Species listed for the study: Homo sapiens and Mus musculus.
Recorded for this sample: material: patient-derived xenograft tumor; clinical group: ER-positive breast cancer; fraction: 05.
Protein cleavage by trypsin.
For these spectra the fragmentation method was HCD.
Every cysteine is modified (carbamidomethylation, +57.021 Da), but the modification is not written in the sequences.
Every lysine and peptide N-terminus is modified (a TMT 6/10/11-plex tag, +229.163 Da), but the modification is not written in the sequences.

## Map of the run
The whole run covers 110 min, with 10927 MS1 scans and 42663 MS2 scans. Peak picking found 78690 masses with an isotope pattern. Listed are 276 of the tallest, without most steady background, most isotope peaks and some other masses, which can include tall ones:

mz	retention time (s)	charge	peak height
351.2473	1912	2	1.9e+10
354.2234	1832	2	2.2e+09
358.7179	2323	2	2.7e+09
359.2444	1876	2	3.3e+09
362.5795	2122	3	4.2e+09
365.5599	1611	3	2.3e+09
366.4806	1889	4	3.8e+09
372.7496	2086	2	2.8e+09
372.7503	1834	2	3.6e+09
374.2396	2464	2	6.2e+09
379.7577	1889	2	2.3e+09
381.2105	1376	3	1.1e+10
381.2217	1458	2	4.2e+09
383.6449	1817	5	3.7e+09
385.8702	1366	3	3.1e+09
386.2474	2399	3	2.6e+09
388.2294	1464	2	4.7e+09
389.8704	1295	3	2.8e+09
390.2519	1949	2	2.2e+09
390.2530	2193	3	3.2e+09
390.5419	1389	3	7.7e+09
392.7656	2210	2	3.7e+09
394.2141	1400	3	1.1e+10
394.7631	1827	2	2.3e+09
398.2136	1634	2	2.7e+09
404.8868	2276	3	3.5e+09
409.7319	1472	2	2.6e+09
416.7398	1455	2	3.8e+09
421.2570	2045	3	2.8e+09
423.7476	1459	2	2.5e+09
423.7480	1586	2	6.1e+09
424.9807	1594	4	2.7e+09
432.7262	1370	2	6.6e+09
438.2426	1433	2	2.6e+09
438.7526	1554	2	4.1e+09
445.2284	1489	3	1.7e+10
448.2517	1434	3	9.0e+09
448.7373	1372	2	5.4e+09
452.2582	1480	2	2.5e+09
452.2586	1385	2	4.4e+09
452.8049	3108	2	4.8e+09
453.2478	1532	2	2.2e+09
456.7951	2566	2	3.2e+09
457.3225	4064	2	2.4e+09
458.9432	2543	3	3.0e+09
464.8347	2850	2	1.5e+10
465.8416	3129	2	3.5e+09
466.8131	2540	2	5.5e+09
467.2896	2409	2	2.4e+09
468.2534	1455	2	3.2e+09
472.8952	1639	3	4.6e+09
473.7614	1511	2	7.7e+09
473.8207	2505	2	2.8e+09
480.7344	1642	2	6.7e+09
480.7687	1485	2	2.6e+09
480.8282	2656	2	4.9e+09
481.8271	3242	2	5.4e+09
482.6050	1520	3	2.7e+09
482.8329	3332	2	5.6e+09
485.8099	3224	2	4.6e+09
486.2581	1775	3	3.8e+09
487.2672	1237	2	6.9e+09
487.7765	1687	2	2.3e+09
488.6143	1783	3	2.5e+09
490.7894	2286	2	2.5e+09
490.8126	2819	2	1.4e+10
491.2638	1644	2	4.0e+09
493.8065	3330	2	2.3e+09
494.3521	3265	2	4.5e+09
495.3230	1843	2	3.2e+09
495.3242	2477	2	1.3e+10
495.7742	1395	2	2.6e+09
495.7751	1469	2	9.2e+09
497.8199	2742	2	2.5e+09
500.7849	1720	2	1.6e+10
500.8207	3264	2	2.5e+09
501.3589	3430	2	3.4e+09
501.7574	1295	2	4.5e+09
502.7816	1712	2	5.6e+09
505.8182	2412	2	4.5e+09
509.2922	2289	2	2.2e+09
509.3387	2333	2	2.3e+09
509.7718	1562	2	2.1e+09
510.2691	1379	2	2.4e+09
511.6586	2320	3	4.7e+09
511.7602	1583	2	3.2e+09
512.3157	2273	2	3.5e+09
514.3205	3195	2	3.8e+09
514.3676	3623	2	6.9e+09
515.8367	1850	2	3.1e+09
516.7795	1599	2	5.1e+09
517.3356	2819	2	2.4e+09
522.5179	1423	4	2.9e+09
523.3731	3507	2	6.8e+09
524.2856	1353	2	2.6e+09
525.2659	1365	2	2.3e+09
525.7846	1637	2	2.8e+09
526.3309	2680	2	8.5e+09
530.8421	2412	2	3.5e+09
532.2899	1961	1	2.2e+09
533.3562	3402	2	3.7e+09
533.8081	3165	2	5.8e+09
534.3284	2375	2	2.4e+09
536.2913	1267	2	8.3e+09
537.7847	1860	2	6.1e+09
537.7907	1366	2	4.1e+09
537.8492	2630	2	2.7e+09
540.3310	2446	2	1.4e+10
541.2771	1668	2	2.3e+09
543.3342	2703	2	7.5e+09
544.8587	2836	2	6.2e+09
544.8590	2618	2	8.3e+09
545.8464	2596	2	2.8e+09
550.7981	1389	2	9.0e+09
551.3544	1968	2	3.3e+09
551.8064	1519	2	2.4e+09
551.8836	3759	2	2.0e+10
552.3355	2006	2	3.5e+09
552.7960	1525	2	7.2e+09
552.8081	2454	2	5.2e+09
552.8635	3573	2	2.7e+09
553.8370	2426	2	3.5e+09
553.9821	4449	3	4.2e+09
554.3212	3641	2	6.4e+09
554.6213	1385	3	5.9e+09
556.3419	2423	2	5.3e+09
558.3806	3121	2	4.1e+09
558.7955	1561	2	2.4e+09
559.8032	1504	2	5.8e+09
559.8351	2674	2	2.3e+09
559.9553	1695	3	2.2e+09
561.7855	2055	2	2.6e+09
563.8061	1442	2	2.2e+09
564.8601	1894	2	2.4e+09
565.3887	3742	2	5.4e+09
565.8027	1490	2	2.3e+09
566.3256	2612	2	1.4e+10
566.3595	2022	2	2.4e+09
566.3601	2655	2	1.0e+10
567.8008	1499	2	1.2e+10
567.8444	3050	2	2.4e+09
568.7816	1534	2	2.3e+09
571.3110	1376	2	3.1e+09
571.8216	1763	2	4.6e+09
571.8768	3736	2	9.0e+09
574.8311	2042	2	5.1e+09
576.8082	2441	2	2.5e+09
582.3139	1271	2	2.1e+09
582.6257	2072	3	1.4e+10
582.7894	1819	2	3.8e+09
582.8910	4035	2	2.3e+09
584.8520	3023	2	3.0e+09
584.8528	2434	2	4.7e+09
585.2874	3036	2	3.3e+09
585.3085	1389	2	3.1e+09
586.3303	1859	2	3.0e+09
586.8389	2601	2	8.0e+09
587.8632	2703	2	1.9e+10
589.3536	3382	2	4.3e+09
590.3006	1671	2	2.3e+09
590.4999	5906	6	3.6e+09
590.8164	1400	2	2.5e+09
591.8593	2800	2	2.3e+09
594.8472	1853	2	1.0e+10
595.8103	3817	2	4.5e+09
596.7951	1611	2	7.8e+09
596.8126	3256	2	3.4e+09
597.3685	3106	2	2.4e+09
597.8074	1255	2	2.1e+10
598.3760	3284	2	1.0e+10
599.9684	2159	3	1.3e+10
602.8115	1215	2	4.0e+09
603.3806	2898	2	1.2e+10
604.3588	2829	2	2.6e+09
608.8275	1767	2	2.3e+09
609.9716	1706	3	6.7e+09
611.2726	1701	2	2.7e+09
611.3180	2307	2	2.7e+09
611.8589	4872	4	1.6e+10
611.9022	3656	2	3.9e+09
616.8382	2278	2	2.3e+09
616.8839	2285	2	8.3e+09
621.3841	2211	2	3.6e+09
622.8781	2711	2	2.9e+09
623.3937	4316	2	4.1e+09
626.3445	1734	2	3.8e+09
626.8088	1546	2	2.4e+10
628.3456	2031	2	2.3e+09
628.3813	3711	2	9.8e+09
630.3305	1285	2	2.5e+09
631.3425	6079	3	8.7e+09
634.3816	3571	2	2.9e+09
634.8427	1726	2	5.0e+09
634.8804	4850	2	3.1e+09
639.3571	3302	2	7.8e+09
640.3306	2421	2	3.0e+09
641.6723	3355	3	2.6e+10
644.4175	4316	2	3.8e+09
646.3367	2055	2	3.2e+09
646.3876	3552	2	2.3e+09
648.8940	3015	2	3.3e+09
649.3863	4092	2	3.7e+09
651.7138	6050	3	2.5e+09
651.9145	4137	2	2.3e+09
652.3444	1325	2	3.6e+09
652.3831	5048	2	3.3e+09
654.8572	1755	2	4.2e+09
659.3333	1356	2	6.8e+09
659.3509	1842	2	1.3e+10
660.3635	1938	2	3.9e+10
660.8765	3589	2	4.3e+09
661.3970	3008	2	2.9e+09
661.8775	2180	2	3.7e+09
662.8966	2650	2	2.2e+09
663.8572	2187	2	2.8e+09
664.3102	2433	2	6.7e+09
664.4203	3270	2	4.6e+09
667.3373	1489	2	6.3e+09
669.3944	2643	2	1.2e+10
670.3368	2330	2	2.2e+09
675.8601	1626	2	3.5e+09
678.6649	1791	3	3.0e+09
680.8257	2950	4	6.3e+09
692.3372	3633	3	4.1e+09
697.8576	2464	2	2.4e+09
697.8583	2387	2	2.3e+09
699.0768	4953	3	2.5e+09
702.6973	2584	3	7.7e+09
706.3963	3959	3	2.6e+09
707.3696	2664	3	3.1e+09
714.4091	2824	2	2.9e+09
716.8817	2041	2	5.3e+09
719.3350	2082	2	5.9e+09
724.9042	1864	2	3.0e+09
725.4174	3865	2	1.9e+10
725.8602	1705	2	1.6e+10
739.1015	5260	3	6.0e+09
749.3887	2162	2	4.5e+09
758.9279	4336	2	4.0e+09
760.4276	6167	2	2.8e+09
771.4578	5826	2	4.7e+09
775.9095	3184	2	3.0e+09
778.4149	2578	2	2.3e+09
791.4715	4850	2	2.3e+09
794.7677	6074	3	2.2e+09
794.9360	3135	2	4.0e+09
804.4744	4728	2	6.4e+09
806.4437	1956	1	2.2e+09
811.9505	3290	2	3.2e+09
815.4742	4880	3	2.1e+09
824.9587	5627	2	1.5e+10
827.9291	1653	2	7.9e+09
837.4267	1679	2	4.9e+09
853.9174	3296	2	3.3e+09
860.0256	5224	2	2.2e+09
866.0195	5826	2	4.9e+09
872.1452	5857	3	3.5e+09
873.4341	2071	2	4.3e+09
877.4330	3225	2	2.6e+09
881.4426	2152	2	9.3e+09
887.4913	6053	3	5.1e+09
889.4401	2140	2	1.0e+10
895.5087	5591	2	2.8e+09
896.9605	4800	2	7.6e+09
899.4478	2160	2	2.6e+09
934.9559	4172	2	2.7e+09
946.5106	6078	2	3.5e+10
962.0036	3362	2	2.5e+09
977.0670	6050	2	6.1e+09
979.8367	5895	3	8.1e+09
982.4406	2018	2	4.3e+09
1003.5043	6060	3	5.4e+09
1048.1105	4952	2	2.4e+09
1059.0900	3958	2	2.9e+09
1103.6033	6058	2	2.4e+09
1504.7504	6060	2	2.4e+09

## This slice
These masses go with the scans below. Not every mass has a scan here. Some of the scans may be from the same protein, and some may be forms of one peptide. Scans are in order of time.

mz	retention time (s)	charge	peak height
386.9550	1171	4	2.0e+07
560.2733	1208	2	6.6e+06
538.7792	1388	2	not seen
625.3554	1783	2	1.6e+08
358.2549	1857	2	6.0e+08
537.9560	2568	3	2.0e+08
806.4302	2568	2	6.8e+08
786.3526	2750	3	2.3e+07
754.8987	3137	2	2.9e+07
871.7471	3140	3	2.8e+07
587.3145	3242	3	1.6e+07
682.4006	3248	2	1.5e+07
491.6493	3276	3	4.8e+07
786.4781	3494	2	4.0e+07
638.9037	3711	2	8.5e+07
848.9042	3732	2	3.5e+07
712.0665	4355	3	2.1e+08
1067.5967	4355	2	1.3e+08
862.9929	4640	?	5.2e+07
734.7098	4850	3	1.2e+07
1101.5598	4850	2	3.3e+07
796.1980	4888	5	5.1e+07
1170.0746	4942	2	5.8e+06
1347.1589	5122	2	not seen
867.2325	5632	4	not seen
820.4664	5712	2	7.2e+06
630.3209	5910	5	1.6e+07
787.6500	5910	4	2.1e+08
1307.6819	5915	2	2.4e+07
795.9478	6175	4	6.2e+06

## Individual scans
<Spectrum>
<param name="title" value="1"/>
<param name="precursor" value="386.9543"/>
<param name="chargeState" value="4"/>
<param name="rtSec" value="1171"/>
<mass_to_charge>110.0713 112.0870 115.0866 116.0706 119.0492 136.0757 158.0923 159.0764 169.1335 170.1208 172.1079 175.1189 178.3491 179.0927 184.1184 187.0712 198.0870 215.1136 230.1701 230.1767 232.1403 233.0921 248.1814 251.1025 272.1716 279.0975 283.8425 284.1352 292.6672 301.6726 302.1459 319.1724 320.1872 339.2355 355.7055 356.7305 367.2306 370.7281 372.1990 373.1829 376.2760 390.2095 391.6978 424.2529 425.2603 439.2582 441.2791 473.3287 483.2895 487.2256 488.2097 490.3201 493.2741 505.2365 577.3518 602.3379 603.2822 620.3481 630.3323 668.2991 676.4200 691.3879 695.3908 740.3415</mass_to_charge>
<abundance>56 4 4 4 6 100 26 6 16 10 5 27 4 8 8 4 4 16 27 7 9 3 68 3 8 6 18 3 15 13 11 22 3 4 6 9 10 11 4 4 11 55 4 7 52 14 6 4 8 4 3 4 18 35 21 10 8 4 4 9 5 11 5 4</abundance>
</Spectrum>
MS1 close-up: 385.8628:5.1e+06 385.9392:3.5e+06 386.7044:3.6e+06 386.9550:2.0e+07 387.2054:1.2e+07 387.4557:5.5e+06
Peak assignments: no assignments
Interpretation: not identified

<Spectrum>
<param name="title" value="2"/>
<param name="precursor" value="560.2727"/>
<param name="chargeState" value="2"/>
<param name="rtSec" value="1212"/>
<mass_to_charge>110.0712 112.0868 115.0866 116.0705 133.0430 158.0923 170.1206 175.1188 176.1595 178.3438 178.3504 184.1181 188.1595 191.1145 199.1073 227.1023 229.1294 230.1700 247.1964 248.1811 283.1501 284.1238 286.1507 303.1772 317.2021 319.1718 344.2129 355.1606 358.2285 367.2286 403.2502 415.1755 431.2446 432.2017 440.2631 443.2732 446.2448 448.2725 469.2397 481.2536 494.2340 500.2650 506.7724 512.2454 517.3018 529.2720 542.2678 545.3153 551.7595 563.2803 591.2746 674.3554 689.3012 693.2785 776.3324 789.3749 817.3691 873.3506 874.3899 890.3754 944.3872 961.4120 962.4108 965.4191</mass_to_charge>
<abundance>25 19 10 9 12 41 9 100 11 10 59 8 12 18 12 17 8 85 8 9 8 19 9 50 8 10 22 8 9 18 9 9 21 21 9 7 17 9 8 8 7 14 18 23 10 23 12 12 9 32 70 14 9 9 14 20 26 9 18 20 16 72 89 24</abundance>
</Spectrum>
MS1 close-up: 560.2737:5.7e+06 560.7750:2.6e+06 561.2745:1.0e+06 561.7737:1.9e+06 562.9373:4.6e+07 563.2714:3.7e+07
Peak assignments: 175.1188 is y1, 230.1700 is intact tag, 591.2746 is b3, 303.1772 is y3, 158.0923 is y1-NH3, 563.2803 is a3, 817.3691 is b5, 529.2720 is y5, 512.2454 is y5-NH3, 344.2129 is b1, 431.2446 is b2, 789.3749 is a5, 284.1238 is int(PEG), 112.0868 is imm R-NH3, 874.3899 is b6, 776.3324 is y7, 133.0430 is imm C(cam), 286.1507 is y3-NH3, 689.3012 is y6, 551.7595 is precursor-NH3++, 403.2502 is a2, 355.1606 is int(PEGA), 229.1294 is y2-NH3
Interpretation: NSCPEGAR
Confidence: 99%
Alternative assignments: nothing close
Source protein: Ubiquitin-protein ligase E3C (UBE3C, Q15386)

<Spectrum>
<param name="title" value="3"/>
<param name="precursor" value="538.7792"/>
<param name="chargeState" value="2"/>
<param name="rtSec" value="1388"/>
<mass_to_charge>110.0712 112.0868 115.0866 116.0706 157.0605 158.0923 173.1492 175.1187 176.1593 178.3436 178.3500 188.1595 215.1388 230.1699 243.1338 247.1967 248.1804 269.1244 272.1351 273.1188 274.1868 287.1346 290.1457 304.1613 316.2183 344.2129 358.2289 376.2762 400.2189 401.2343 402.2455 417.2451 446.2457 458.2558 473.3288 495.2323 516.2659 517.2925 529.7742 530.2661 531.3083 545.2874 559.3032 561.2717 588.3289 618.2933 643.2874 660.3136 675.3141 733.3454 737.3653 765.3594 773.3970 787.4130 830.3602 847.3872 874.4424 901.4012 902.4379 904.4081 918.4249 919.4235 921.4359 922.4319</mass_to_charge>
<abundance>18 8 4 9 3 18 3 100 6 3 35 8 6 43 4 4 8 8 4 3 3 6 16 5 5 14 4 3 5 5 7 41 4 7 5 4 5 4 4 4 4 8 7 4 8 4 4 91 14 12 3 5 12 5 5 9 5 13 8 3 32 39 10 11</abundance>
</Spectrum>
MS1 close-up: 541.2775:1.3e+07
Peak assignments: 175.1187 is y1, 660.3136 is b5, 230.1699 is intact tag, 417.2451 is y3, 158.0923 is y1-NH3, 344.2129 is b1, 773.3970 is b6, 733.3454 is y7, 902.4379 is b7, 545.2874 is b4, 112.0868 is imm R-NH3, 458.2558 is b3, 215.1388 is int(LE-CO), 287.1346 is y2-NH3, 316.2183 is a1, 874.4424 is a7, 400.2189 is y3-NH3, 401.2343 is b2, 304.1613 is y2, 529.7742 is precursor-H2O++, 530.2661 is precursor-NH3++, 243.1338 is int(LE), 643.2874 is b5-NH3, 517.2925 is a4
Interpretation: NGGSDLER
Confidence: 99%
Alternative assignments: nothing close
Source protein: Ubiquitin-protein ligase E3C (UBE3C, Q15386)

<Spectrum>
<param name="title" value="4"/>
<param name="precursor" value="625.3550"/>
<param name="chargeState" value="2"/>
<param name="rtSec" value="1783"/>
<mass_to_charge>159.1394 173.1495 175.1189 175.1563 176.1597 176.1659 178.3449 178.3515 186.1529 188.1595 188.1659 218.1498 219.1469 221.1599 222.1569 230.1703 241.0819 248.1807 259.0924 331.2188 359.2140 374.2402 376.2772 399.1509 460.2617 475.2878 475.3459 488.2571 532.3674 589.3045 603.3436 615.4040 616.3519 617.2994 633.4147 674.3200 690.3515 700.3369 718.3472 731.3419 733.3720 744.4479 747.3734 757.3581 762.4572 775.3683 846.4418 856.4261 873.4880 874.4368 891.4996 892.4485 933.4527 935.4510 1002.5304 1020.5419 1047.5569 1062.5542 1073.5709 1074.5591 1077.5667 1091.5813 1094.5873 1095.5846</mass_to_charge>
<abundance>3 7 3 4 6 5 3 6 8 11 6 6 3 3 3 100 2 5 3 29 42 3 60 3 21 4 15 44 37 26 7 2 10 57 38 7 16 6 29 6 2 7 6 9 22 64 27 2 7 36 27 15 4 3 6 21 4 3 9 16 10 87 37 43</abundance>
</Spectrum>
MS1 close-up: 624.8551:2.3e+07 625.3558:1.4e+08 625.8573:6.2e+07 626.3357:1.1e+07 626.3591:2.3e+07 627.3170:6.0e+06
Peak assignments: 230.1703 is intact tag, 775.3683 is b5, 376.2772 is y1, 617.2994 is b3, 488.2571 is b2, 359.2140 is b1, 633.4147 is y4, 532.3674 is y3, 874.4368 is b6, 331.2188 is a1, 718.3472 is b4, 891.4996 is y6, 846.4418 is a6, 589.3045 is a3, 762.4572 is y5, 460.2617 is a2, 690.3515 is a4, 475.3459 is y2, 616.3519 is precursor-H2O++, 757.3581 is b5-H2O, 744.4479 is y5-H2O, 873.4880 is y6-H2O, 700.3369 is b4-H2O, 747.3734 is a5, 259.0924 is int(EE), 856.4261 is b6-H2O, 241.0819 is int(EE-H2O), 615.4040 is y4-H2O
Interpretation: EEETGVK
Confidence: 99%
Alternative assignments: nothing close
Source protein: Interferon-activable protein 204 (Ifi204, P0DOV2, Mus musculus) (or a close relative)

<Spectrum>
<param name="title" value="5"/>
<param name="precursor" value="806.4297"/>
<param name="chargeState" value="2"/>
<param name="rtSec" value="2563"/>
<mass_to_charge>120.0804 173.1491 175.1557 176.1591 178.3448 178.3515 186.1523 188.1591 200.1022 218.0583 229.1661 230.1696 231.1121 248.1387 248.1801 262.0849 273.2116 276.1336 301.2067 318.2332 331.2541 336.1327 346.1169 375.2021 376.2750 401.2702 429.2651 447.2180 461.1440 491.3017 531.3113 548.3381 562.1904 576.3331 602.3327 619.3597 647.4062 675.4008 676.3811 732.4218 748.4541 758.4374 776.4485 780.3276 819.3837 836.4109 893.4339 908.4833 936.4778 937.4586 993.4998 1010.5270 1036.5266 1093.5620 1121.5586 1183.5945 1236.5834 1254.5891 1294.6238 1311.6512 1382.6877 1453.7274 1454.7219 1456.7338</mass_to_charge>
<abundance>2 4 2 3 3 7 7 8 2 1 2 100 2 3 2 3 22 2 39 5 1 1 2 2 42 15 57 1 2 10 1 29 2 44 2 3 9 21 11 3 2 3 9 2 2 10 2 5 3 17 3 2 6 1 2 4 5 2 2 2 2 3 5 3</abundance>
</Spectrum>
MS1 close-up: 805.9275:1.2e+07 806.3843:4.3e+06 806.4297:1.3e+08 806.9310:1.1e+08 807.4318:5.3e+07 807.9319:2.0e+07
Peak assignments: 230.1696 is intact tag, 429.2651 is b2, 576.3331 is b3, 376.2750 is y1, 301.2067 is b1, 548.3381 is a3, 273.2116 is a1, 675.4008 is b4, 937.4586 is y6, 401.2702 is a2, 676.3811 is y4, 491.3017 is y2, 836.4109 is y5, 647.4062 is a4, 776.4485 is b5, 1036.5266 is y7, 1236.5834 is b9, 908.4833 is a6, 1183.5945 is y8, 936.4778 is b6, 758.4374 is b5-H2O, 993.4998 is b7, 248.1387 is int(QF-CO), 619.3597 is y3, 262.0849 is int(TC), 276.1336 is int(QF), 1121.5586 is b8, 461.1440 is int(CGQD), 346.1169 is int(CGQ), 748.4541 is a5, 602.3327 is y3-NH3, 375.2021 is int(QFV), 1311.6512 is y9, 120.0804 is imm F, 1294.6238 is y9-NH3, 819.3837 is y5-NH3, 1093.5620 is a8, 218.0583 is int(CG)
Interpretation: AQFVTCGQDK
Confidence: 99%
Alternative assignments: nothing close
Source protein: Echinoderm microtubule-associated protein-like 2 (EML2, O95834)

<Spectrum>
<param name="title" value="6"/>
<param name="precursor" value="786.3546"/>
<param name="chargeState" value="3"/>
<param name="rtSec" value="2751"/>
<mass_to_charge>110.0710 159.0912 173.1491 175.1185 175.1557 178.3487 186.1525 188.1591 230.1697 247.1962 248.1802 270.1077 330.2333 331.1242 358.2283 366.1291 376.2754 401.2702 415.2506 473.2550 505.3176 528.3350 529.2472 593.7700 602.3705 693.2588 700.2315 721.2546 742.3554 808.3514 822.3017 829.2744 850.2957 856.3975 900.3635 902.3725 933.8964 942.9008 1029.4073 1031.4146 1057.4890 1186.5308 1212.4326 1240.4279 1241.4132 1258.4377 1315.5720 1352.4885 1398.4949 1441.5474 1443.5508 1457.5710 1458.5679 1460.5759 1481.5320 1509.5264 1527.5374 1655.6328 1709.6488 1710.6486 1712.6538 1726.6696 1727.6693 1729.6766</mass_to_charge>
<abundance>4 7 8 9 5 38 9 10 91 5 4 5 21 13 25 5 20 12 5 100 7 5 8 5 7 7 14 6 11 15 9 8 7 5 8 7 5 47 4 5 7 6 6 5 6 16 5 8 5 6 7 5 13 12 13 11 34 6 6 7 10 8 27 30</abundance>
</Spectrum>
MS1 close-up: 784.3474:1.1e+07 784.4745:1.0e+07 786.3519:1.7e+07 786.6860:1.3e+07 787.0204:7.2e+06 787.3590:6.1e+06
Peak assignments: no assignments
Interpretation: unassigned

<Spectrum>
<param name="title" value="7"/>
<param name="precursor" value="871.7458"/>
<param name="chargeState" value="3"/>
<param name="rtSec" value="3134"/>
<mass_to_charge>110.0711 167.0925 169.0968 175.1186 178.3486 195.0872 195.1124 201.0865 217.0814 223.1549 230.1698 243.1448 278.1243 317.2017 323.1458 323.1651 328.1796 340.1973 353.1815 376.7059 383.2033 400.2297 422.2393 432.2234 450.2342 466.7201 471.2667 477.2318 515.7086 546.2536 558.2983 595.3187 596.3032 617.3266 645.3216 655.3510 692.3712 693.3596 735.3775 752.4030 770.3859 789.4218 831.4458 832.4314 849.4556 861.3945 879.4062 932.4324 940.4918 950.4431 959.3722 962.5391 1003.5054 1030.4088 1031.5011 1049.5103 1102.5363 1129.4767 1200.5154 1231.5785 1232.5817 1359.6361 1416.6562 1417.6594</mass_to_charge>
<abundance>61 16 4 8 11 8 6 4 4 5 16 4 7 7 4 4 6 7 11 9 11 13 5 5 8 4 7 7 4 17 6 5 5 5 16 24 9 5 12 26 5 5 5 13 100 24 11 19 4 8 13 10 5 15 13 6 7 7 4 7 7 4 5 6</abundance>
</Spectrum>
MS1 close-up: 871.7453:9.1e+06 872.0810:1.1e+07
Peak assignments: no assignments
Interpretation: no peptide assigned

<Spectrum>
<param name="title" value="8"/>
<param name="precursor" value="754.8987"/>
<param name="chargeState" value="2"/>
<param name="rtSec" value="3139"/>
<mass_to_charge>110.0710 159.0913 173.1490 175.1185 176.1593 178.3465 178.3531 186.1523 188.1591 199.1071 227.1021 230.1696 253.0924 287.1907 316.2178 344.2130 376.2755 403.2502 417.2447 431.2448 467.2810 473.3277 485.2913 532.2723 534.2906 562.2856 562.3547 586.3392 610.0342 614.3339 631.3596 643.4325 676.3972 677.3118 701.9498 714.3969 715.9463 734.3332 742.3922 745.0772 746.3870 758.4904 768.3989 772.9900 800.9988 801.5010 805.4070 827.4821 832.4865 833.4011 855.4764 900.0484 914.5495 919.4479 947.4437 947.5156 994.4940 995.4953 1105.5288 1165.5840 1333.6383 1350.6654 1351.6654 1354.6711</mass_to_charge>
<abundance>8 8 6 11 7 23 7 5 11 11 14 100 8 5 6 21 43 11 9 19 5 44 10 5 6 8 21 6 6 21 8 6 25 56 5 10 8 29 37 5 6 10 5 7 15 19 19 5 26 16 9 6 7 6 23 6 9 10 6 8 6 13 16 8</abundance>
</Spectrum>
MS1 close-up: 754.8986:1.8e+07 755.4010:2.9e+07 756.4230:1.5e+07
Peak assignments: 230.1696 is intact tag, 677.3118 is b4, 376.2755 is y1, 734.3332 is b5, 832.4865 is y5, 676.3972 is y3, 947.4437 is b7, 344.2130 is b1, 562.3547 is y2, 431.2448 is b2, 805.4070 is a6, 833.4011 is b6, 403.2502 is a2, 562.2856 is b3, 1165.5840 is y8, 159.0913 is imm W, 316.2178 is a1, 947.5156 is y6, 534.2906 is a3, 919.4479 is a7, 746.3870 is precursor-NH3++
Interpretation: NSMDGVNWK
Confidence: 99%
Alternative assignments: nothing close
Source protein: H-2 class II histocompatibility antigen gamma chain (Cd74, P04441, Mus musculus)
Probable co-eluting peptide: GPTEQLVSPEPEVHDIER/3 at m/z 754.39, with 175.1185 is y1, 417.2447 is y3, 485.2913 is b3, 532.2723 is y4, 614.3339 is b4, 742.3922 is b5, 768.3989 is y6, 855.4764 is b6, 994.4940 is y8

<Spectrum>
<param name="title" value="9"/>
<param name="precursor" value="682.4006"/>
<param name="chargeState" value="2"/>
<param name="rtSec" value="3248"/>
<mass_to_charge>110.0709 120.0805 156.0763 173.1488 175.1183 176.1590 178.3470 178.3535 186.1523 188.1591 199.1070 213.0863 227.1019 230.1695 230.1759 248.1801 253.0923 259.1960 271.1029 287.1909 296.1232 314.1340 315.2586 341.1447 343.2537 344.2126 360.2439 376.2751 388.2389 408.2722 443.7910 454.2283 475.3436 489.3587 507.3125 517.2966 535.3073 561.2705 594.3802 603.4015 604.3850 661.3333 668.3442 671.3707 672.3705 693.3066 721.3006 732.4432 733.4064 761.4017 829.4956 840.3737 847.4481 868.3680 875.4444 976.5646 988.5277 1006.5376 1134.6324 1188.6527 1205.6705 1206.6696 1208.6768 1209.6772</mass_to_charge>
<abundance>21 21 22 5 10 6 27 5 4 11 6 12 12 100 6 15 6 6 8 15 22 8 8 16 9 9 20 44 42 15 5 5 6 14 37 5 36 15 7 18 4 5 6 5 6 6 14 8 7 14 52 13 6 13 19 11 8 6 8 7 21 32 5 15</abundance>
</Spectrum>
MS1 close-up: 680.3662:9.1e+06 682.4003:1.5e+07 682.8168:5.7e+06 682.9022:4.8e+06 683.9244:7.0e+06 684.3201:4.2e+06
Peak assignments: 230.1695 is intact tag, 829.4956 is y5, 376.2751 is y1, 388.2389 is b2, 507.3125 is a3, 535.3073 is b3, 120.0805 is imm F, 360.2439 is a2, 875.4444 is b6, 603.4015 is y3, 341.1447 is int(PEN), 287.1909 is b1, 489.3587 is y2, 761.4017 is b5, 976.5646 is y6, 988.5277 is b7, 732.4432 is y4, 733.4064 is a5, 847.4481 is a6, 259.1960 is a1, 517.2966 is b3-H2O, 454.2283 is int(PENL)
Interpretation: GTFPENLK
Confidence: 99%
Alternative assignments: nothing close
Source protein: H-2 class II histocompatibility antigen gamma chain (Cd74, P04441, Mus musculus)

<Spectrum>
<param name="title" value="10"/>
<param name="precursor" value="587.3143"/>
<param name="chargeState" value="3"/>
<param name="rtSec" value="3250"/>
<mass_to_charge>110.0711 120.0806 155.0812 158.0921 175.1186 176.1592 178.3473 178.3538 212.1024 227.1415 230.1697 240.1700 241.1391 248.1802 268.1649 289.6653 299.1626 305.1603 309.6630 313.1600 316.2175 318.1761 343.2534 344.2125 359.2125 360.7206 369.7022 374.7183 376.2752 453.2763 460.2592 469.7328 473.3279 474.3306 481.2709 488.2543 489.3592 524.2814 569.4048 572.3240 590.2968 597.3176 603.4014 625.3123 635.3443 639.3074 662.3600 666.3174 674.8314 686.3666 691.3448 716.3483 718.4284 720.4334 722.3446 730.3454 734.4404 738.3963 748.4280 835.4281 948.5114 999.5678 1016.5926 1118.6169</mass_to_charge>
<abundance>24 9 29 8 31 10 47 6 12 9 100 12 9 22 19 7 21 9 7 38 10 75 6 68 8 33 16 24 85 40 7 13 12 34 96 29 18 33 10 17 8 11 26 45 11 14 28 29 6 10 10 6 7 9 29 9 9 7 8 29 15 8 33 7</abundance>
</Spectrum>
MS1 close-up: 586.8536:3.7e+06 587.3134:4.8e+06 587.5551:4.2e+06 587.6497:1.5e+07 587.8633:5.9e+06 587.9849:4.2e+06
Peak assignments: 230.1697 is intact tag, 481.2709 is b2, 318.1761 is b4++, 344.2125 is b1, 453.2763 is a2, 524.2814 is y4, 175.1186 is y1, 835.4281 is y7-CH4SO, 722.3446 is y6-CH4SO, 374.7183 is b5++, 110.0711 is imm H, 268.1649 is int(PGL), 948.5114 is y8-CH4SO, 639.3074 is y5, 635.3443 is b4, 316.2175 is a1, 305.1603 is y2-NH3, 241.1391 is b2++, 120.0806 is imm F, 720.4334 is a5, 158.0921 is y1-NH3, 748.4280 is b5, 309.6630 is b4-NH3++, 289.6653 is b3++, 1118.6169 is y10-CH4SO
Interpretation: NHPGLLLM[Oxidation]DTTFR
Confidence: 99%
Alternative assignments: nothing close
Source protein: Pyruvate carboxylase, mitochondrial (PC, P11498)

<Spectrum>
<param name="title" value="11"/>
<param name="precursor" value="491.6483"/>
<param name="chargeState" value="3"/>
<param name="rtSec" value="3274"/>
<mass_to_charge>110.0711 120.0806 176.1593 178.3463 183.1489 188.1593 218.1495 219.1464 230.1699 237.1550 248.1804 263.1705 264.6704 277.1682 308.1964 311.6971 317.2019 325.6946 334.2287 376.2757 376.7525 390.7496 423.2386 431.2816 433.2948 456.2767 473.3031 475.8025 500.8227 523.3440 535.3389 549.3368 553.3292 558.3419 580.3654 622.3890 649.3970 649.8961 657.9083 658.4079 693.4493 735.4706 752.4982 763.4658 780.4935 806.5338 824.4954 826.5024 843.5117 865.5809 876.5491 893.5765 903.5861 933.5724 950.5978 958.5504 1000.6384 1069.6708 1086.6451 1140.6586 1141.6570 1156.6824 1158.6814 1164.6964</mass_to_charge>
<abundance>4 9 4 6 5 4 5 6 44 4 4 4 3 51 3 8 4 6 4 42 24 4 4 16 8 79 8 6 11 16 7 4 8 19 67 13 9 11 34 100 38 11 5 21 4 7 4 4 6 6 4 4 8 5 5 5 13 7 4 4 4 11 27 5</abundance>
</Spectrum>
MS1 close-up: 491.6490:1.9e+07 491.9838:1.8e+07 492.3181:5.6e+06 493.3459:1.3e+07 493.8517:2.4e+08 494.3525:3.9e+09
Peak assignments: 456.2767 is b2-NH3, 580.3654 is y3, 277.1682 is b3-NH3++, 230.1699 is intact tag, 376.2757 is y1, 693.4493 is y4, 763.4658 is b5-NH3, 523.3440 is y2, 1000.6384 is y7, 500.8227 is y7++, 120.0806 is imm F, 649.3970 is b4-H2O, 553.3292 is b3-NH3, 903.5861 is y6, 473.3031 is b2, 806.5338 is y5, 475.8025 is b7++, 865.5809 is a6, 325.6946 is b4-NH3++, 752.4982 is a5, 950.5978 is b7, 933.5724 is b7-NH3, 390.7496 is b5++, 876.5491 is b6-NH3, 780.4935 is b5, 237.1550 is b2++, 893.5765 is b6, 549.3368 is b8++, 317.2019 is b1, 308.1964 is int(PPL)
Interpretation: SRPPLLGFK
Confidence: 99%
Alternative assignments: nothing close
Source protein: Ubiquitin-protein ligase E3C (UBE3C, Q15386)

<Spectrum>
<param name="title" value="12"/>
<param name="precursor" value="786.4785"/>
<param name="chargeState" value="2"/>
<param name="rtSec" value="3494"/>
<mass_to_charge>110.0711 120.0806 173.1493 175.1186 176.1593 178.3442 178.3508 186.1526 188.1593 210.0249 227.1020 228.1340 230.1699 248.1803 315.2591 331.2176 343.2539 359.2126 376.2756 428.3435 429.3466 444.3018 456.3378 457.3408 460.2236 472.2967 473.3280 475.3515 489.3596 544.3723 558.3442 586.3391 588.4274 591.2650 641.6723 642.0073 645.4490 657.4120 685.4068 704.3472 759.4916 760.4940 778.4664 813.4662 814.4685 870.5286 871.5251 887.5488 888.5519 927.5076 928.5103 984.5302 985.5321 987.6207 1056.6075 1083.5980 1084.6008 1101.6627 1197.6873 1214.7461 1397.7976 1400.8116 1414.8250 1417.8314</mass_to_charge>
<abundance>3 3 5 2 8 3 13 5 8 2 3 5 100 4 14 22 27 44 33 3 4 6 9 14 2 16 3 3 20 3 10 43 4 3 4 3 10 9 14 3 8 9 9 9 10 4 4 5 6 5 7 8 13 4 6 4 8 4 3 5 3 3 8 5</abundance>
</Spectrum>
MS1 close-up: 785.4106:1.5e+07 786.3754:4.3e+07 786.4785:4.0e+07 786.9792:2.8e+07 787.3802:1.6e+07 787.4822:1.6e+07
Peak assignments: 230.1699 is intact tag, 359.2126 is b1, 586.3391 is b3, 376.2756 is y1, 331.2176 is a1, 489.3596 is y2, 472.2967 is b2, 685.4068 is b4, 645.4490 is y4, 558.3442 is a3, 657.4120 is a4, 813.4662 is b5, 759.4916 is y5, 984.5302 is b7, 444.3018 is a2, 888.5519 is y6 13C, 228.1340 is int(LN), 887.5488 is y6, 927.5076 is b6, 1083.5980 is b8, 870.5286 is y6-NH3, 588.4274 is y3
Interpretation: ELNVQNGVLK
Confidence: 99%
Alternative assignments: nothing close
Source protein: Splicing factor 3B subunit 1 (SF3B1, O75533)

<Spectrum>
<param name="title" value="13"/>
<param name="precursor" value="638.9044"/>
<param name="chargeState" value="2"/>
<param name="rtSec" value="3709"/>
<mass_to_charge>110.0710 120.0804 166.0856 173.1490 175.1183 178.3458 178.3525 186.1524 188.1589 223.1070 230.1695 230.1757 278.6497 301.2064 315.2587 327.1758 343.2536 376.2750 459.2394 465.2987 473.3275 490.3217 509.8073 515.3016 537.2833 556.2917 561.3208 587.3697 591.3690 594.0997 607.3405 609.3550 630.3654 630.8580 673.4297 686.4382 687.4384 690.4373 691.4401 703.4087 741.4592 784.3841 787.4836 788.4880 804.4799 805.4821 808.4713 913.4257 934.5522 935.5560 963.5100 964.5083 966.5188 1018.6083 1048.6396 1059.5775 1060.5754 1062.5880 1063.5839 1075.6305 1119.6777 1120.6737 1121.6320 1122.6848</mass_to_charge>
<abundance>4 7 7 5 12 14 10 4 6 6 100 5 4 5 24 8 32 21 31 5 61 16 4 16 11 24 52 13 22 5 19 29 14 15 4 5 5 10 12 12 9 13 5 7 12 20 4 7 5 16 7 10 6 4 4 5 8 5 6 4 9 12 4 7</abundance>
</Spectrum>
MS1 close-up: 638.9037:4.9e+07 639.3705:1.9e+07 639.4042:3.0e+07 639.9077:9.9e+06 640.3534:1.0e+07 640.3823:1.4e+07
Peak assignments: 230.1695 is intact tag, 473.3275 is y2, 343.2536 is b1, 315.2587 is a1, 591.3690 is b3, 376.2750 is y1, 490.3217 is b2, 587.3697 is y3, 804.4799 is b5, 690.4373 is b4, 120.0804 is imm F, 934.5522 is y6, 787.4836 is y5, 686.4382 is y4
Interpretation: IFTVNPK
Confidence: 99%
Alternative assignments: nothing close
Source protein: Phosphatidate phosphatase LPIN2 (LPIN2, Q92539) (or a close relative)

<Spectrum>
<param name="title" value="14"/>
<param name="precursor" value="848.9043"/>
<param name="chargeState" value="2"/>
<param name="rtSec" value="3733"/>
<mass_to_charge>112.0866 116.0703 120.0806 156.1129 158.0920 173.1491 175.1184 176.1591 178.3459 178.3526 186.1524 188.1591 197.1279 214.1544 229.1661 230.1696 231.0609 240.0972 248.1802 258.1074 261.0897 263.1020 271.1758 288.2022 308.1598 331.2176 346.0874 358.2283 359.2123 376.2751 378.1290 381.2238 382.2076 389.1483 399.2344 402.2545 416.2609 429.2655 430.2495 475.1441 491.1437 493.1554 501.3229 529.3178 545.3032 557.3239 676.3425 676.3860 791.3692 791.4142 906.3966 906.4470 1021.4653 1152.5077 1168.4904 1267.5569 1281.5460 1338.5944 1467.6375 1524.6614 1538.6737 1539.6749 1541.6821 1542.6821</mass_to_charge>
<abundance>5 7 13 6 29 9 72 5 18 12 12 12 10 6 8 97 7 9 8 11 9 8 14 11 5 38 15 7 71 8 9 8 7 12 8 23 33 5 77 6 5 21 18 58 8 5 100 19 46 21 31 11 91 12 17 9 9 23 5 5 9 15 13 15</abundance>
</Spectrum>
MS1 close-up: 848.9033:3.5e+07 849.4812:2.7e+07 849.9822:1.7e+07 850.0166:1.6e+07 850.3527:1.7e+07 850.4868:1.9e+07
Peak assignments: 676.3425 is y5, 230.1696 is intact tag, 1021.4653 is b7, 430.2495 is b2, 175.1184 is y1, 359.2123 is b1, 529.3178 is b3, 791.3692 is y6, 331.2176 is a1, 416.2609 is y3, 906.3966 is y7, 158.0920 is y1-NH3, 1338.5944 is y11, 402.2545 is a2, 493.1554 is int(FDDD), 791.4142 is b5, 676.3860 is b4, 501.3229 is a3, 1168.4904 is y9, 346.0874 is int(DDD), 271.1758 is y2-NH3, 120.0806 is imm F, 1152.5077 is b8, 389.1483 is int(MEQ), 258.1074 is int(EQ), 906.4470 is b6, 288.2022 is y2, 240.0972 is int(EQ-H2O), 1281.5460 is b9, 261.0897 is int(ME), 378.1290 is int(FDD), 1267.5569 is y10, 263.1020 is int(FD), 399.2344 is y3-NH3, 545.3032 is y4, 231.0609 is int(DD), 112.0866 is imm R-NH3, 491.1437 is int(DDME)
Interpretation: EAVFDDDMEQLR
Confidence: 99%
Alternative assignments: nothing close
Source protein: CLIP-associating protein 1 (CLASP1, Q7Z460)

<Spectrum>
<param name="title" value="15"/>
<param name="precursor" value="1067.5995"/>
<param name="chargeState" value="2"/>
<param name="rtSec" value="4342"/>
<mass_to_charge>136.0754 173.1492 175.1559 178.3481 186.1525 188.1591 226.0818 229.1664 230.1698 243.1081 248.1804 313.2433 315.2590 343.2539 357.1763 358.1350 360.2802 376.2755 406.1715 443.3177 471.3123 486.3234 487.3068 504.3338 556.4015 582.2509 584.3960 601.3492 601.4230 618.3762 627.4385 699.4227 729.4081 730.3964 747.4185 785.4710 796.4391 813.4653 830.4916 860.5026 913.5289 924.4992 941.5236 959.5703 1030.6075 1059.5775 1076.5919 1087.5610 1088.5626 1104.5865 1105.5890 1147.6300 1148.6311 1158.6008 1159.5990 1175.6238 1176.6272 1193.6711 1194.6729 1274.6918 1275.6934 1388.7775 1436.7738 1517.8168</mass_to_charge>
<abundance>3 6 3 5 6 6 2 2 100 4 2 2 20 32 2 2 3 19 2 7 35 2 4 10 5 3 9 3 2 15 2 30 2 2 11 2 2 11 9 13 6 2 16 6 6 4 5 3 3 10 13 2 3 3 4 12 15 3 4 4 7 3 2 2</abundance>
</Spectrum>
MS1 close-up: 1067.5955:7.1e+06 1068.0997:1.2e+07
Peak assignments: 230.1698 is intact tag, 471.3123 is b2, 343.2539 is b1, 699.4227 is b4, 315.2590 is a1, 376.2755 is y1, 941.5236 is b6, 618.3762 is y3, 1176.6272 is b8 13C, 1105.5890 is b7 13C, 860.5026 is y5, 1175.6238 is b8, 813.4653 is b5, 747.4185 is y4, 1104.5865 is b7, 504.3338 is y2, 584.3960 is b3, 443.3177 is a2, 913.5289 is a6, 959.5703 is y6, 1030.6075 is y7, 1076.5919 is a7, 556.4015 is a3, 1274.6918 is b9, 1194.6729 is y8 13C, 1159.5990 is b8-NH3 13C, 243.1081 is int(NQ), 487.3068 is y2-NH3, 1088.5626 is b7-NH3 13C, 1193.6711 is y8, 601.3492 is y3-NH3, 1158.6008 is b8-NH3, 136.0754 is imm Y, 1087.5610 is b7-NH3, 729.4081 is y4-H2O, 730.3964 is y4-NH3, 924.4992 is b6-NH3, 358.1350 is int(DNQ), 406.1715 is int(NQY), 796.4391 is b5-NH3, 357.1763 is int(QLD), 785.4710 is a5, 486.3234 is y2-H2O, 1147.6300 is a8
Interpretation: LQLDNQYAVLENQK
Confidence: 99%
Alternative assignments: nothing close
Source protein: Protein CDV3 homolog (CDV3, Q9UKY7)

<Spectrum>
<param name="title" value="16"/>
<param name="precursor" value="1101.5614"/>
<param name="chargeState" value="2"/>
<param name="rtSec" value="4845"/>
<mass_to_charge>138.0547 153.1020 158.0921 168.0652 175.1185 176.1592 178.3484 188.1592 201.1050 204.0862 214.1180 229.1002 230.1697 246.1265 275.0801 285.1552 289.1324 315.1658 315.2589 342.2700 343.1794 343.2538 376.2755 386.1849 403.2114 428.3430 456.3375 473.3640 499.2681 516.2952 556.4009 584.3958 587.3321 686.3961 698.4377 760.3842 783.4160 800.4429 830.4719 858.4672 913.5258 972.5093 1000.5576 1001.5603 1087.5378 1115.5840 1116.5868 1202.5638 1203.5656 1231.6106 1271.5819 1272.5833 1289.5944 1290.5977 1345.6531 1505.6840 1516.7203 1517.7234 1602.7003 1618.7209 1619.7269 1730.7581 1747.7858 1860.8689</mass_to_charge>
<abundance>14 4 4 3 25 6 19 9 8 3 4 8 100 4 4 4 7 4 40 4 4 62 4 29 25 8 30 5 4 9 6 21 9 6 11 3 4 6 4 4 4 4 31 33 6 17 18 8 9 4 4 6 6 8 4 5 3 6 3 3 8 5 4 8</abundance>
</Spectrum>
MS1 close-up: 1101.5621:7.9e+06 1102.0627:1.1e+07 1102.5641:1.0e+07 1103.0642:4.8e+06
Peak assignments: 230.1697 is intact tag, 343.2538 is b1, 315.2589 is a1, 1001.5603 is y9 13C, 1000.5576 is y9, 456.3375 is b2, 386.1849 is y3-NH3, 403.2114 is y3, 175.1185 is y1, 584.3958 is b3, 1116.5868 is y10 13C, 1115.5840 is y10, 698.4377 is b4, 516.2952 is y4, 1203.5656 is b8 13C, 587.3321 is y5, 1202.5638 is b8, 201.1050 is int(PM-CO), 1290.5977 is b9 13C, 428.3430 is a2, 229.1002 is int(PM), 289.1324 is y2-NH3, 1289.5944 is b9, 556.4009 is a3, 686.3961 is y6, 1087.5378 is b7, 1272.5833 is b9-H2O 13C, 800.4429 is y7, 214.1180 is int(NV), 783.4160 is y7-NH3, 858.4672 is b5, 830.4719 is a5, 275.0801 is int(NC), 1271.5819 is b9-H2O, 158.0921 is y1-NH3, 972.5093 is b6, 285.1552 is int(NVA), 499.2681 is y4-NH3, 913.5258 is y8, 315.1658 is int(SLN), 1618.7209 is y14, 1516.7203 is b11
Interpretation: LLQNCNDDSLNVALPMR
Confidence: 99%
Alternative assignments: nothing close
Source protein: Ubiquitin-protein ligase E3C (UBE3C, Q15386)

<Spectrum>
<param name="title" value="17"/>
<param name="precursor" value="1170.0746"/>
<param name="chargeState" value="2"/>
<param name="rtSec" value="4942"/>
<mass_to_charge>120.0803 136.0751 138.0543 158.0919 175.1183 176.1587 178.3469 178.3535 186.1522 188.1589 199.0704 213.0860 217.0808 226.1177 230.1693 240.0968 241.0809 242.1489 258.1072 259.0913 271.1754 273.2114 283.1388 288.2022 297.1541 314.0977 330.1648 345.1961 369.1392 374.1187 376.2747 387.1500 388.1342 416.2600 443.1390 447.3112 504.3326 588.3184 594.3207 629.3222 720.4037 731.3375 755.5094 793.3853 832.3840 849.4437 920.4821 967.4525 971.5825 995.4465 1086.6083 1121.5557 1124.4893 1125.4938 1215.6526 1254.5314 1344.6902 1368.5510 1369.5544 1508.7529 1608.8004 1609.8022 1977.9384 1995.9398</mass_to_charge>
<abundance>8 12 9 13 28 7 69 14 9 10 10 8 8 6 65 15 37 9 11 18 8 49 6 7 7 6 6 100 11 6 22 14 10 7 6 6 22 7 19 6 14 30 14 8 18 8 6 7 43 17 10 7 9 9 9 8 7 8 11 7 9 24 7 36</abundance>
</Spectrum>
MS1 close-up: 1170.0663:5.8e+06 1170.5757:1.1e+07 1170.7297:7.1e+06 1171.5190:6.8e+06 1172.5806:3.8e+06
Peak assignments: 345.1961 is b1, 230.1693 is intact tag, 971.5825 is y8, 731.3375 is b5, 175.1183 is y1, 832.3840 is b6, 995.4465 is b7, 755.5094 is y6, 387.1500 is int(PSSD), 158.0919 is y1-NH3, 136.0751 is imm Y, 1369.5544 is b10 13C, 1086.6083 is y9, 1125.4938 is b8 13C, 1215.6526 is y10, 1608.8004 is y13, 1124.4893 is b8, 1368.5510 is b10, 271.1754 is y2-NH3, 967.4525 is a7, 1344.6902 is y11, 416.2600 is y3, 288.2022 is y2, 330.1648 is int(SEL), 374.1187 is int(EED)
Interpretation: DPSSDTYEEDSELLLQIR
Confidence: 99%
Alternative assignments: nothing close
Source protein: SUMO-activating enzyme subunit 1 (SAE1, Q9UBE0)

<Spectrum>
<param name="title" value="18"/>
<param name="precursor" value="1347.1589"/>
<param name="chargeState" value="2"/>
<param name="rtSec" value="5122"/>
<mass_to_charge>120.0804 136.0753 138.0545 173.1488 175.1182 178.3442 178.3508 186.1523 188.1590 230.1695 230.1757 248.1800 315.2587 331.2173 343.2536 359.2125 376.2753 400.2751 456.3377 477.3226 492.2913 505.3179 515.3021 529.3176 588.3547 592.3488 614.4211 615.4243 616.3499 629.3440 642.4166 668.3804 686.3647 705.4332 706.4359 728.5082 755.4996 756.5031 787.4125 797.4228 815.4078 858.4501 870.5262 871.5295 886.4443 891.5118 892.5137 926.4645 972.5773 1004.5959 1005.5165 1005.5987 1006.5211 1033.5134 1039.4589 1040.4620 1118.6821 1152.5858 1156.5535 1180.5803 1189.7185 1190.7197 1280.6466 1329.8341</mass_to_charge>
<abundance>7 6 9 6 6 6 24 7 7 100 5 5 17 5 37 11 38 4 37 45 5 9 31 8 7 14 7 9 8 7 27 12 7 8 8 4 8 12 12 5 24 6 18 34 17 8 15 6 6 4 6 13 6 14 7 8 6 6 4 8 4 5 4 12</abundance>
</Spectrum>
Peak assignments: 230.1695 is intact tag, 376.2753 is y1, 343.2536 is b1, 515.3021 is b3, 815.4078 is b6, 315.2587 is a1, 886.4443 is b7, 1033.5134 is b8, 787.4125 is a6, 668.3804 is y3, 505.3179 is y2, 1180.5803 is b9, 629.3440 is b4, 120.0804 is imm F, 686.3647 is b5, 858.4501 is a7, 136.0753 is imm Y, 1006.5211 is a8 13C, 926.4645 is y5, 1005.5165 is a8, 1152.5858 is a9, 797.4228 is y4, 400.2751 is b2, 1156.5535 is y7
Interpretation: LGDNGEAFFVEETEEEYEK
Confidence: 90%
Alternative assignments: nothing close
Source protein: Phosphatidate phosphatase LPIN2 (LPIN2, Q92539)

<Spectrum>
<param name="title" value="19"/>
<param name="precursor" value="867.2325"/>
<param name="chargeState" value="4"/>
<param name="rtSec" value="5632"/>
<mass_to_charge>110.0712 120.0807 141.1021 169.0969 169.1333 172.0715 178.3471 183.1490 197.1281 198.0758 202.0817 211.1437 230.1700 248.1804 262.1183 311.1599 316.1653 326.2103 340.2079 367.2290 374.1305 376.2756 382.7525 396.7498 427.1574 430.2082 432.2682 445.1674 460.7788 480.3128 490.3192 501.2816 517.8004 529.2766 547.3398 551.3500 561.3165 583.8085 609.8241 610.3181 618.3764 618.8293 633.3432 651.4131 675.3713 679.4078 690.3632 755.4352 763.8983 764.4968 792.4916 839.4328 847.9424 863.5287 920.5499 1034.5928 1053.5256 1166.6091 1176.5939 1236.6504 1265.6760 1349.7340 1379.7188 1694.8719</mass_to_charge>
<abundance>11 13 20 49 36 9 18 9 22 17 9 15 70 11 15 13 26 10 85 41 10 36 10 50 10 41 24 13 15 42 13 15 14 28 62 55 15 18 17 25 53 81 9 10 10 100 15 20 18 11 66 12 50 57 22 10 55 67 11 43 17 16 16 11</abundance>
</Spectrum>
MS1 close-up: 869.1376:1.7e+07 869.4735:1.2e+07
Peak assignments: 679.4078 is b4, 340.2079 is b4++, 618.8293 is b10++, 230.1700 is intact tag, 1166.6091 is y10, 792.4916 is b5, 547.3398 is y3, 863.5287 is b6, 551.3500 is b3, 1053.5256 is y9, 618.3764 is y4, 847.9424 is y15++, 396.7498 is b5++, 169.0969 is int(PA), 1236.6504 is b10, 480.3128 is b2, 430.2082 is int(PAFN), 367.2290 is b1, 169.1333 is int(PV-CO), 376.2756 is y1, 529.2766 is int(PAFNV), 316.1653 is int(PAF), 610.3181 is b10-NH3++, 432.2682 is b6++, 920.5499 is b7, 197.1281 is int(PV), 141.1021 is int(PA-CO), 755.4352 is y5, 763.8983 is y13++, 583.8085 is y10++, 609.8241 is b10-H2O++, 1265.6760 is y11, 1349.7340 is b11, 1379.7188 is y12, 262.1183 is int(FN), 690.3632 is y12++, 211.1437 is int(LP), 561.3165 is b9++, 460.7788 is b7++, 517.8004 is b8++, 120.0807 is imm F, 490.3192 is y2, 839.4328 is y15-NH3++, 764.4968 is a5, 110.0712 is imm H, 1694.8719 is y15, 374.1305 is int(GNSD), 651.4131 is a4, 1034.5928 is b8, 675.3713 is b11++, 633.3432 is y11++, 183.1490 is int(LP-CO), 172.0715 is int(GN), 202.0817 is int(NS)
Interpretation: HIAQLAGNSDLILPVPAFNVIN[Ammonia-loss]GGSHAGNK
Confidence: 70%
Alternative assignments: nothing close
Source protein: Gamma-enolase (ENO2, P09104), if the peptide is right

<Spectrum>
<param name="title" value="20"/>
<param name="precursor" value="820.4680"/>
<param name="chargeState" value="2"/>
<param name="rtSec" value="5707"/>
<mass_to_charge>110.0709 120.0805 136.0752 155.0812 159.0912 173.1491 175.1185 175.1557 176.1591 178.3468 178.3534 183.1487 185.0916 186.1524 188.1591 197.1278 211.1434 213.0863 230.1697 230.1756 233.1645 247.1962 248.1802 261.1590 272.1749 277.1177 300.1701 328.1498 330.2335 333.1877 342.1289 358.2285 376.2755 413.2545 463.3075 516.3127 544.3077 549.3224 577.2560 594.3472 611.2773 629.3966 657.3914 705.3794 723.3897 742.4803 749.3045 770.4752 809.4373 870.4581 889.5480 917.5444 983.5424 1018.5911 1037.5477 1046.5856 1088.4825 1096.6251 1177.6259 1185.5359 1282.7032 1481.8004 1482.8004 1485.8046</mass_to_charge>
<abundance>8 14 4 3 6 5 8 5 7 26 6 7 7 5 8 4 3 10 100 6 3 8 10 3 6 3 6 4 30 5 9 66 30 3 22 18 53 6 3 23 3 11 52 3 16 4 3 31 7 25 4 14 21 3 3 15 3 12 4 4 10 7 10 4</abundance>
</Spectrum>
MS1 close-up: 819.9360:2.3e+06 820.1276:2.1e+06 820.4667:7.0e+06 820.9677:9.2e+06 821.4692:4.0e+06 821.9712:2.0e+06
Peak assignments: 230.1697 is intact tag, 358.2285 is b1, 544.3077 is b2, 657.3914 is b3, 770.4752 is b4, 376.2755 is y1, 330.2335 is a1, 870.4581 is y5, 594.3472 is y3, 463.3075 is y2, 983.5424 is y6, 516.3127 is a2, 723.3897 is y4, 1046.5856 is b6, 120.0805 is imm F, 917.5444 is b5, 1096.6251 is y7, 629.3966 is a3, 1282.7032 is y8, 300.1701 is int(WL), 159.0912 is imm W, 272.1749 is int(WL-CO), 889.5480 is a5, 742.4803 is a4, 1177.6259 is b7, 261.1590 is int(LF), 1018.5911 is a6, 233.1645 is int(LF-CO), 705.3794 is y4-H2O, 413.2545 is int(WLL), 277.1177 is int(FE)
Interpretation: QWLLFEMSK
Confidence: 99%
Alternative assignments: nothing close
Source protein: H-2 class II histocompatibility antigen gamma chain (Cd74, P04441, Mus musculus)

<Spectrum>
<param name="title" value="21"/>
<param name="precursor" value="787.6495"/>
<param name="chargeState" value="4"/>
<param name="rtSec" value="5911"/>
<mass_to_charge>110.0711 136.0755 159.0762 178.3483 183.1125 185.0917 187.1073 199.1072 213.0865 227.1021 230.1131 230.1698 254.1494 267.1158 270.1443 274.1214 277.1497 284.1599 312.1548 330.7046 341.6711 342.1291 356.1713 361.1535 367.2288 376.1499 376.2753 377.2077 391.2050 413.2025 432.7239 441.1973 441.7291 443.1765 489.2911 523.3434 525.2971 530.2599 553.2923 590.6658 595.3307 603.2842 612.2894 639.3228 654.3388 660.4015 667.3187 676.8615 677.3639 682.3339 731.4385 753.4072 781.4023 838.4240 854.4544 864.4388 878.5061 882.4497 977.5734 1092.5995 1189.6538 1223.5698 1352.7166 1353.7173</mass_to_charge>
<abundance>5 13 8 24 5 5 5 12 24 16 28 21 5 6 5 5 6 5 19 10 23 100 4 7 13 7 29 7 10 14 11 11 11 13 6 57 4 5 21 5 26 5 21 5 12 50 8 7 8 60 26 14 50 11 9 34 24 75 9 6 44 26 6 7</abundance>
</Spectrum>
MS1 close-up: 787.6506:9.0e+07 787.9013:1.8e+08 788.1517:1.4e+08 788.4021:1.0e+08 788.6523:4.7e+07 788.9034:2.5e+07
Peak assignments: 342.1291 is int(PED), 882.4497 is b6, 682.3339 is b4, 523.3434 is y2, 660.4015 is y3, 781.4023 is b5, 1189.6538 is y8, 864.4388 is b6-H2O, 376.2753 is y1, 230.1131 is int(SAA), 731.4385 is y4, 595.3307 is y8++, 1223.5698 is b9, 878.5061 is y5, 213.0865 is int(PD), 341.6711 is b4++, 553.2923 is b3, 612.2894 is b9++, 230.1698 is intact tag, 312.1548 is int(PDV), 227.1021 is int(PE), 753.4072 is a5, 443.1765 is int(TPED), 367.2288 is b1, 136.0755 is imm Y, 199.1072 is int(TP), 654.3388 is a4, 441.1973 is int(PEDV), 432.7239 is b6-H2O++, 441.7291 is b6++, 391.2050 is b5++, 330.7046 is y3++, 854.4544 is a6, 977.5734 is y6, 667.3187 is int(PDVFAH), 159.0762 is int(SA), 677.3639 is y9++ 13C, 376.1499 is int(YPD), 1353.7173 is y9 13C, 361.1535 is int(SAAM), 676.8615 is y9++, 489.2911 is y6++, 1352.7166 is y9, 1092.5995 is y7, 277.1497 is b3++, 603.2842 is b9-H2O++, 110.0711 is imm H, 185.0917 is int(PD-CO), 530.2599 is int(PDVFA), 274.1214 is int(AAM), 356.1713 is int(FAH), 525.2971 is a3
Interpretation: HGEEVTPEDVLSAAMYPDVFAHFK
Confidence: 99%
Alternative assignments: nothing close
Source protein: Pyruvate carboxylase, mitochondrial (PC, P11498)

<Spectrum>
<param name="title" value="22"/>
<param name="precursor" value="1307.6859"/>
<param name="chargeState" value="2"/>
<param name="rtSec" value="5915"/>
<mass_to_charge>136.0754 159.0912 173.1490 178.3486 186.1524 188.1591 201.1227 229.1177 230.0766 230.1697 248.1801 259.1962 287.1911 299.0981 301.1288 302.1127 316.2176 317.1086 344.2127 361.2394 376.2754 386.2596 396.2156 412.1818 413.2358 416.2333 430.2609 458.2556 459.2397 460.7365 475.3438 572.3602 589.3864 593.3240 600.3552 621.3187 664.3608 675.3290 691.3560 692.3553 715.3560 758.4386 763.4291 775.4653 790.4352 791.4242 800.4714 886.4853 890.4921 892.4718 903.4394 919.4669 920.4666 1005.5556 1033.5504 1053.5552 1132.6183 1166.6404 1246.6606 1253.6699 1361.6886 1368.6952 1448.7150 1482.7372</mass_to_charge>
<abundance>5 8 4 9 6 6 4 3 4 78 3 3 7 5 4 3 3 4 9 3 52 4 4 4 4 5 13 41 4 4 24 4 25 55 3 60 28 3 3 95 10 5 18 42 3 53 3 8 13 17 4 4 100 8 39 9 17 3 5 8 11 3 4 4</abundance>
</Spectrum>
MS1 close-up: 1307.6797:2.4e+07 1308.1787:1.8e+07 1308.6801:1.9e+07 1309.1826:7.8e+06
Peak assignments: 920.4666 is b7, 692.3553 is b5, 230.1697 is intact tag, 621.3187 is b4, 593.3240 is a4, 791.4242 is b6, 376.2754 is y1, 775.4653 is y4, 458.2556 is b3, 1033.5504 is b8, 664.3608 is a5, 589.3864 is y3, 475.3438 is y2, 763.4291 is a6, 892.4718 is a7, 1132.6183 is b9, 430.2609 is a3, 890.4921 is y5, 1361.6886 is b11, 1053.5552 is y6, 344.2127 is b2, 159.0912 is imm W, 1005.5556 is a8, 1253.6699 is y8, 287.1911 is b1, 1246.6606 is b10, 299.0981 is int(NDS-H2O), 136.0754 is imm Y, 758.4386 is y4-NH3, 1482.7372 is y10, 1448.7150 is b12, 572.3602 is y3-NH3, 903.4394 is b7-NH3, 413.2358 is int(AVEL), 230.0766 is int(ND), 301.1288 is int(WN), 201.1227 is int(SL), 317.1086 is int(NDS), 229.1177 is int(VE), 675.3290 is b5-NH3, 302.1127 is int(DW), 316.2176 is a2, 1166.6404 is y7, 259.1962 is a1, 1368.6952 is y9
Interpretation: GGNYAVELVNDSLYDWNVK
Confidence: 90%
Alternative assignments: nothing close
Source protein: Ubiquitin-conjugating enzyme E2 Q1 (UBE2Q1, Q7Z7E8)

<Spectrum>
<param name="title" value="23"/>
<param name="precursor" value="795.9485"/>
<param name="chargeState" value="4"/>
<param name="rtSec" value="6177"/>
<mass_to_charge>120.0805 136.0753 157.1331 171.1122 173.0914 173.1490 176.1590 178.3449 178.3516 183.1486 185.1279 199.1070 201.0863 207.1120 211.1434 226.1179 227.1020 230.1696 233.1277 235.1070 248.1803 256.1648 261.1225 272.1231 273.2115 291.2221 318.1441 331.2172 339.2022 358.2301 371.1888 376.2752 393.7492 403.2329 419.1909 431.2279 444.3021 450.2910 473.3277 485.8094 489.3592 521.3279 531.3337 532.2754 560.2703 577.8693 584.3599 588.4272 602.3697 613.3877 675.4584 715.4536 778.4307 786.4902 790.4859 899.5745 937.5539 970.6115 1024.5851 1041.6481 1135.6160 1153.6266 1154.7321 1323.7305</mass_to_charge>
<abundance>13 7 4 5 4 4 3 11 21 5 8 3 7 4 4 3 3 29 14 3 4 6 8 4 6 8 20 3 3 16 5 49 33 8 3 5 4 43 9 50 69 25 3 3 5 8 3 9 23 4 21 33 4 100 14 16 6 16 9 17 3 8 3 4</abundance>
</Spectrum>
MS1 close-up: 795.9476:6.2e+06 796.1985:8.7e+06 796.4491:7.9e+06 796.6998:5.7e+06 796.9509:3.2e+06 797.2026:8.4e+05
Peak assignments: 786.4902 is b6, 489.3592 is y2, 376.2752 is y1, 715.4536 is b5, 230.1696 is intact tag, 602.3697 is b4, 675.4584 is y4, 318.1441 is int(PYG), 1041.6481 is b9, 899.5745 is b7, 970.6115 is b8, 233.1277 is int(PY-CO), 790.4859 is y5, 120.0805 is imm F, 1024.5851 is y7, 588.4272 is y3, 261.1225 is int(PY), 185.1279 is int(AL), 1153.6266 is y8, 201.0863 is int(AE), 136.0753 is imm Y, 937.5539 is y6, 256.1648 is int(ALA), 431.2279 is int(PYGI), 171.1122 is int(GI), 560.2703 is int(PYGIE), 1323.7305 is y10, 207.1120 is int(SF-CO), 157.1331 is int(AL-CO), 272.1231 is int(AEA), 444.3021 is b2, 173.0914 is int(AT), 199.1070 is int(TP), 235.1070 is int(SF), 1154.7321 is b10, 1135.6160 is y8-H2O, 331.2172 is b1, 531.3337 is b3, 584.3599 is b4-H2O, 419.1909 is int(TPYG)
Interpretation: TISALAIAALAEAATPYGIESFDSVLK
Confidence: 99%
Alternative assignments: nothing close
Source protein: Splicing factor 3B subunit 1 (SF3B1, O75533)

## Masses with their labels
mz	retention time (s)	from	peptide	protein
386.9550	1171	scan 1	not assigned	-
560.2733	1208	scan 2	NSCPEGAR	UBE3C
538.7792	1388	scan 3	NGGSDLER	UBE3C
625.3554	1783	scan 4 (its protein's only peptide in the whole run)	EEETGVK	Ifi204 (or a close relative) (rests on one peptide)
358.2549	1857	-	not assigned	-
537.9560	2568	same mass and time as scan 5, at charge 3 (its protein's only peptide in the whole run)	AQFVTCGQDK	EML2 (rests on one peptide)
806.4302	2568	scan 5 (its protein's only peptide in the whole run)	AQFVTCGQDK	EML2 (rests on one peptide)
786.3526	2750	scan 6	not assigned	-
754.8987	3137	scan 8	NSMDGVNWK	Cd74
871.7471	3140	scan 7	not assigned	-
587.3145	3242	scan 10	NHPGLLLM[Oxidation]DTTFR	PC
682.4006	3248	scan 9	GTFPENLK	Cd74
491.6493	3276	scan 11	SRPPLLGFK	UBE3C
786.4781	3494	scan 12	ELNVQNGVLK	SF3B1
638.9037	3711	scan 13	IFTVNPK	LPIN2 (or a close relative)
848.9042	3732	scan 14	EAVFDDDMEQLR	CLASP1
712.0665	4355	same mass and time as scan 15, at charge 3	LQLDNQYAVLENQK	CDV3
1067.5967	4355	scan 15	LQLDNQYAVLENQK	CDV3
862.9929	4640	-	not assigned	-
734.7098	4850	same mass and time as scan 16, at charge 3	LLQNCNDDSLNVALPMR	UBE3C
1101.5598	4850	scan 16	LLQNCNDDSLNVALPMR	UBE3C
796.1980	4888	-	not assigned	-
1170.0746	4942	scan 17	DPSSDTYEEDSELLLQIR	SAE1
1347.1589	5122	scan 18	LGDNGEAFFVEETEEEYEK	LPIN2
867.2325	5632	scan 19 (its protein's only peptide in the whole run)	HIAQLAGNSDLILPVPAFNVIN[Ammonia-loss]GGSHAGNK (uncertain)	ENO2, if the peptide is right (rests on one peptide)
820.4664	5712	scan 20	QWLLFEMSK	Cd74
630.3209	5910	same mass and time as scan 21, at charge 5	HGEEVTPEDVLSAAMYPDVFAHFK	PC
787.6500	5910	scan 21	HGEEVTPEDVLSAAMYPDVFAHFK	PC
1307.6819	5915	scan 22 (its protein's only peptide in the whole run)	GGNYAVELVNDSLYDWNVK	UBE2Q1 (rests on one peptide)
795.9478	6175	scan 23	TISALAIAALAEAATPYGIESFDSVLK	SF3B1

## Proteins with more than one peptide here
- Scans 2, 3, 11 and 16: 4 peptides of Ubiquitin-protein ligase E3C (UBE3C, Q15386). These scans cover residues 154-170, 250-257, 1019-1027 and 1037-1044 of its 1083 residues.
- Scans 8, 9 and 20: 3 peptides of H-2 class II histocompatibility antigen gamma chain (Cd74, P04441, Mus musculus). These scans cover residues 142-149, 153-161 and 169-177 of its 279 residues.
- Scans 10 and 21: 2 peptides of Pyruvate carboxylase, mitochondrial (PC, P11498). These scans cover residues 559-571 and 998-1021 of its 1178 residues.
- Scans 12 and 23: 2 peptides of Splicing factor 3B subunit 1 (SF3B1, O75533). These scans cover residues 703-729 and 1140-1149 of its 1304 residues.
- Scans 13 and 18: 2 peptides of Phosphatidate phosphatase LPIN2 (LPIN2, Q92539). These scans cover residues 80-98 and 829-835 of its 896 residues. 1 of the peptides could also come from a close relative.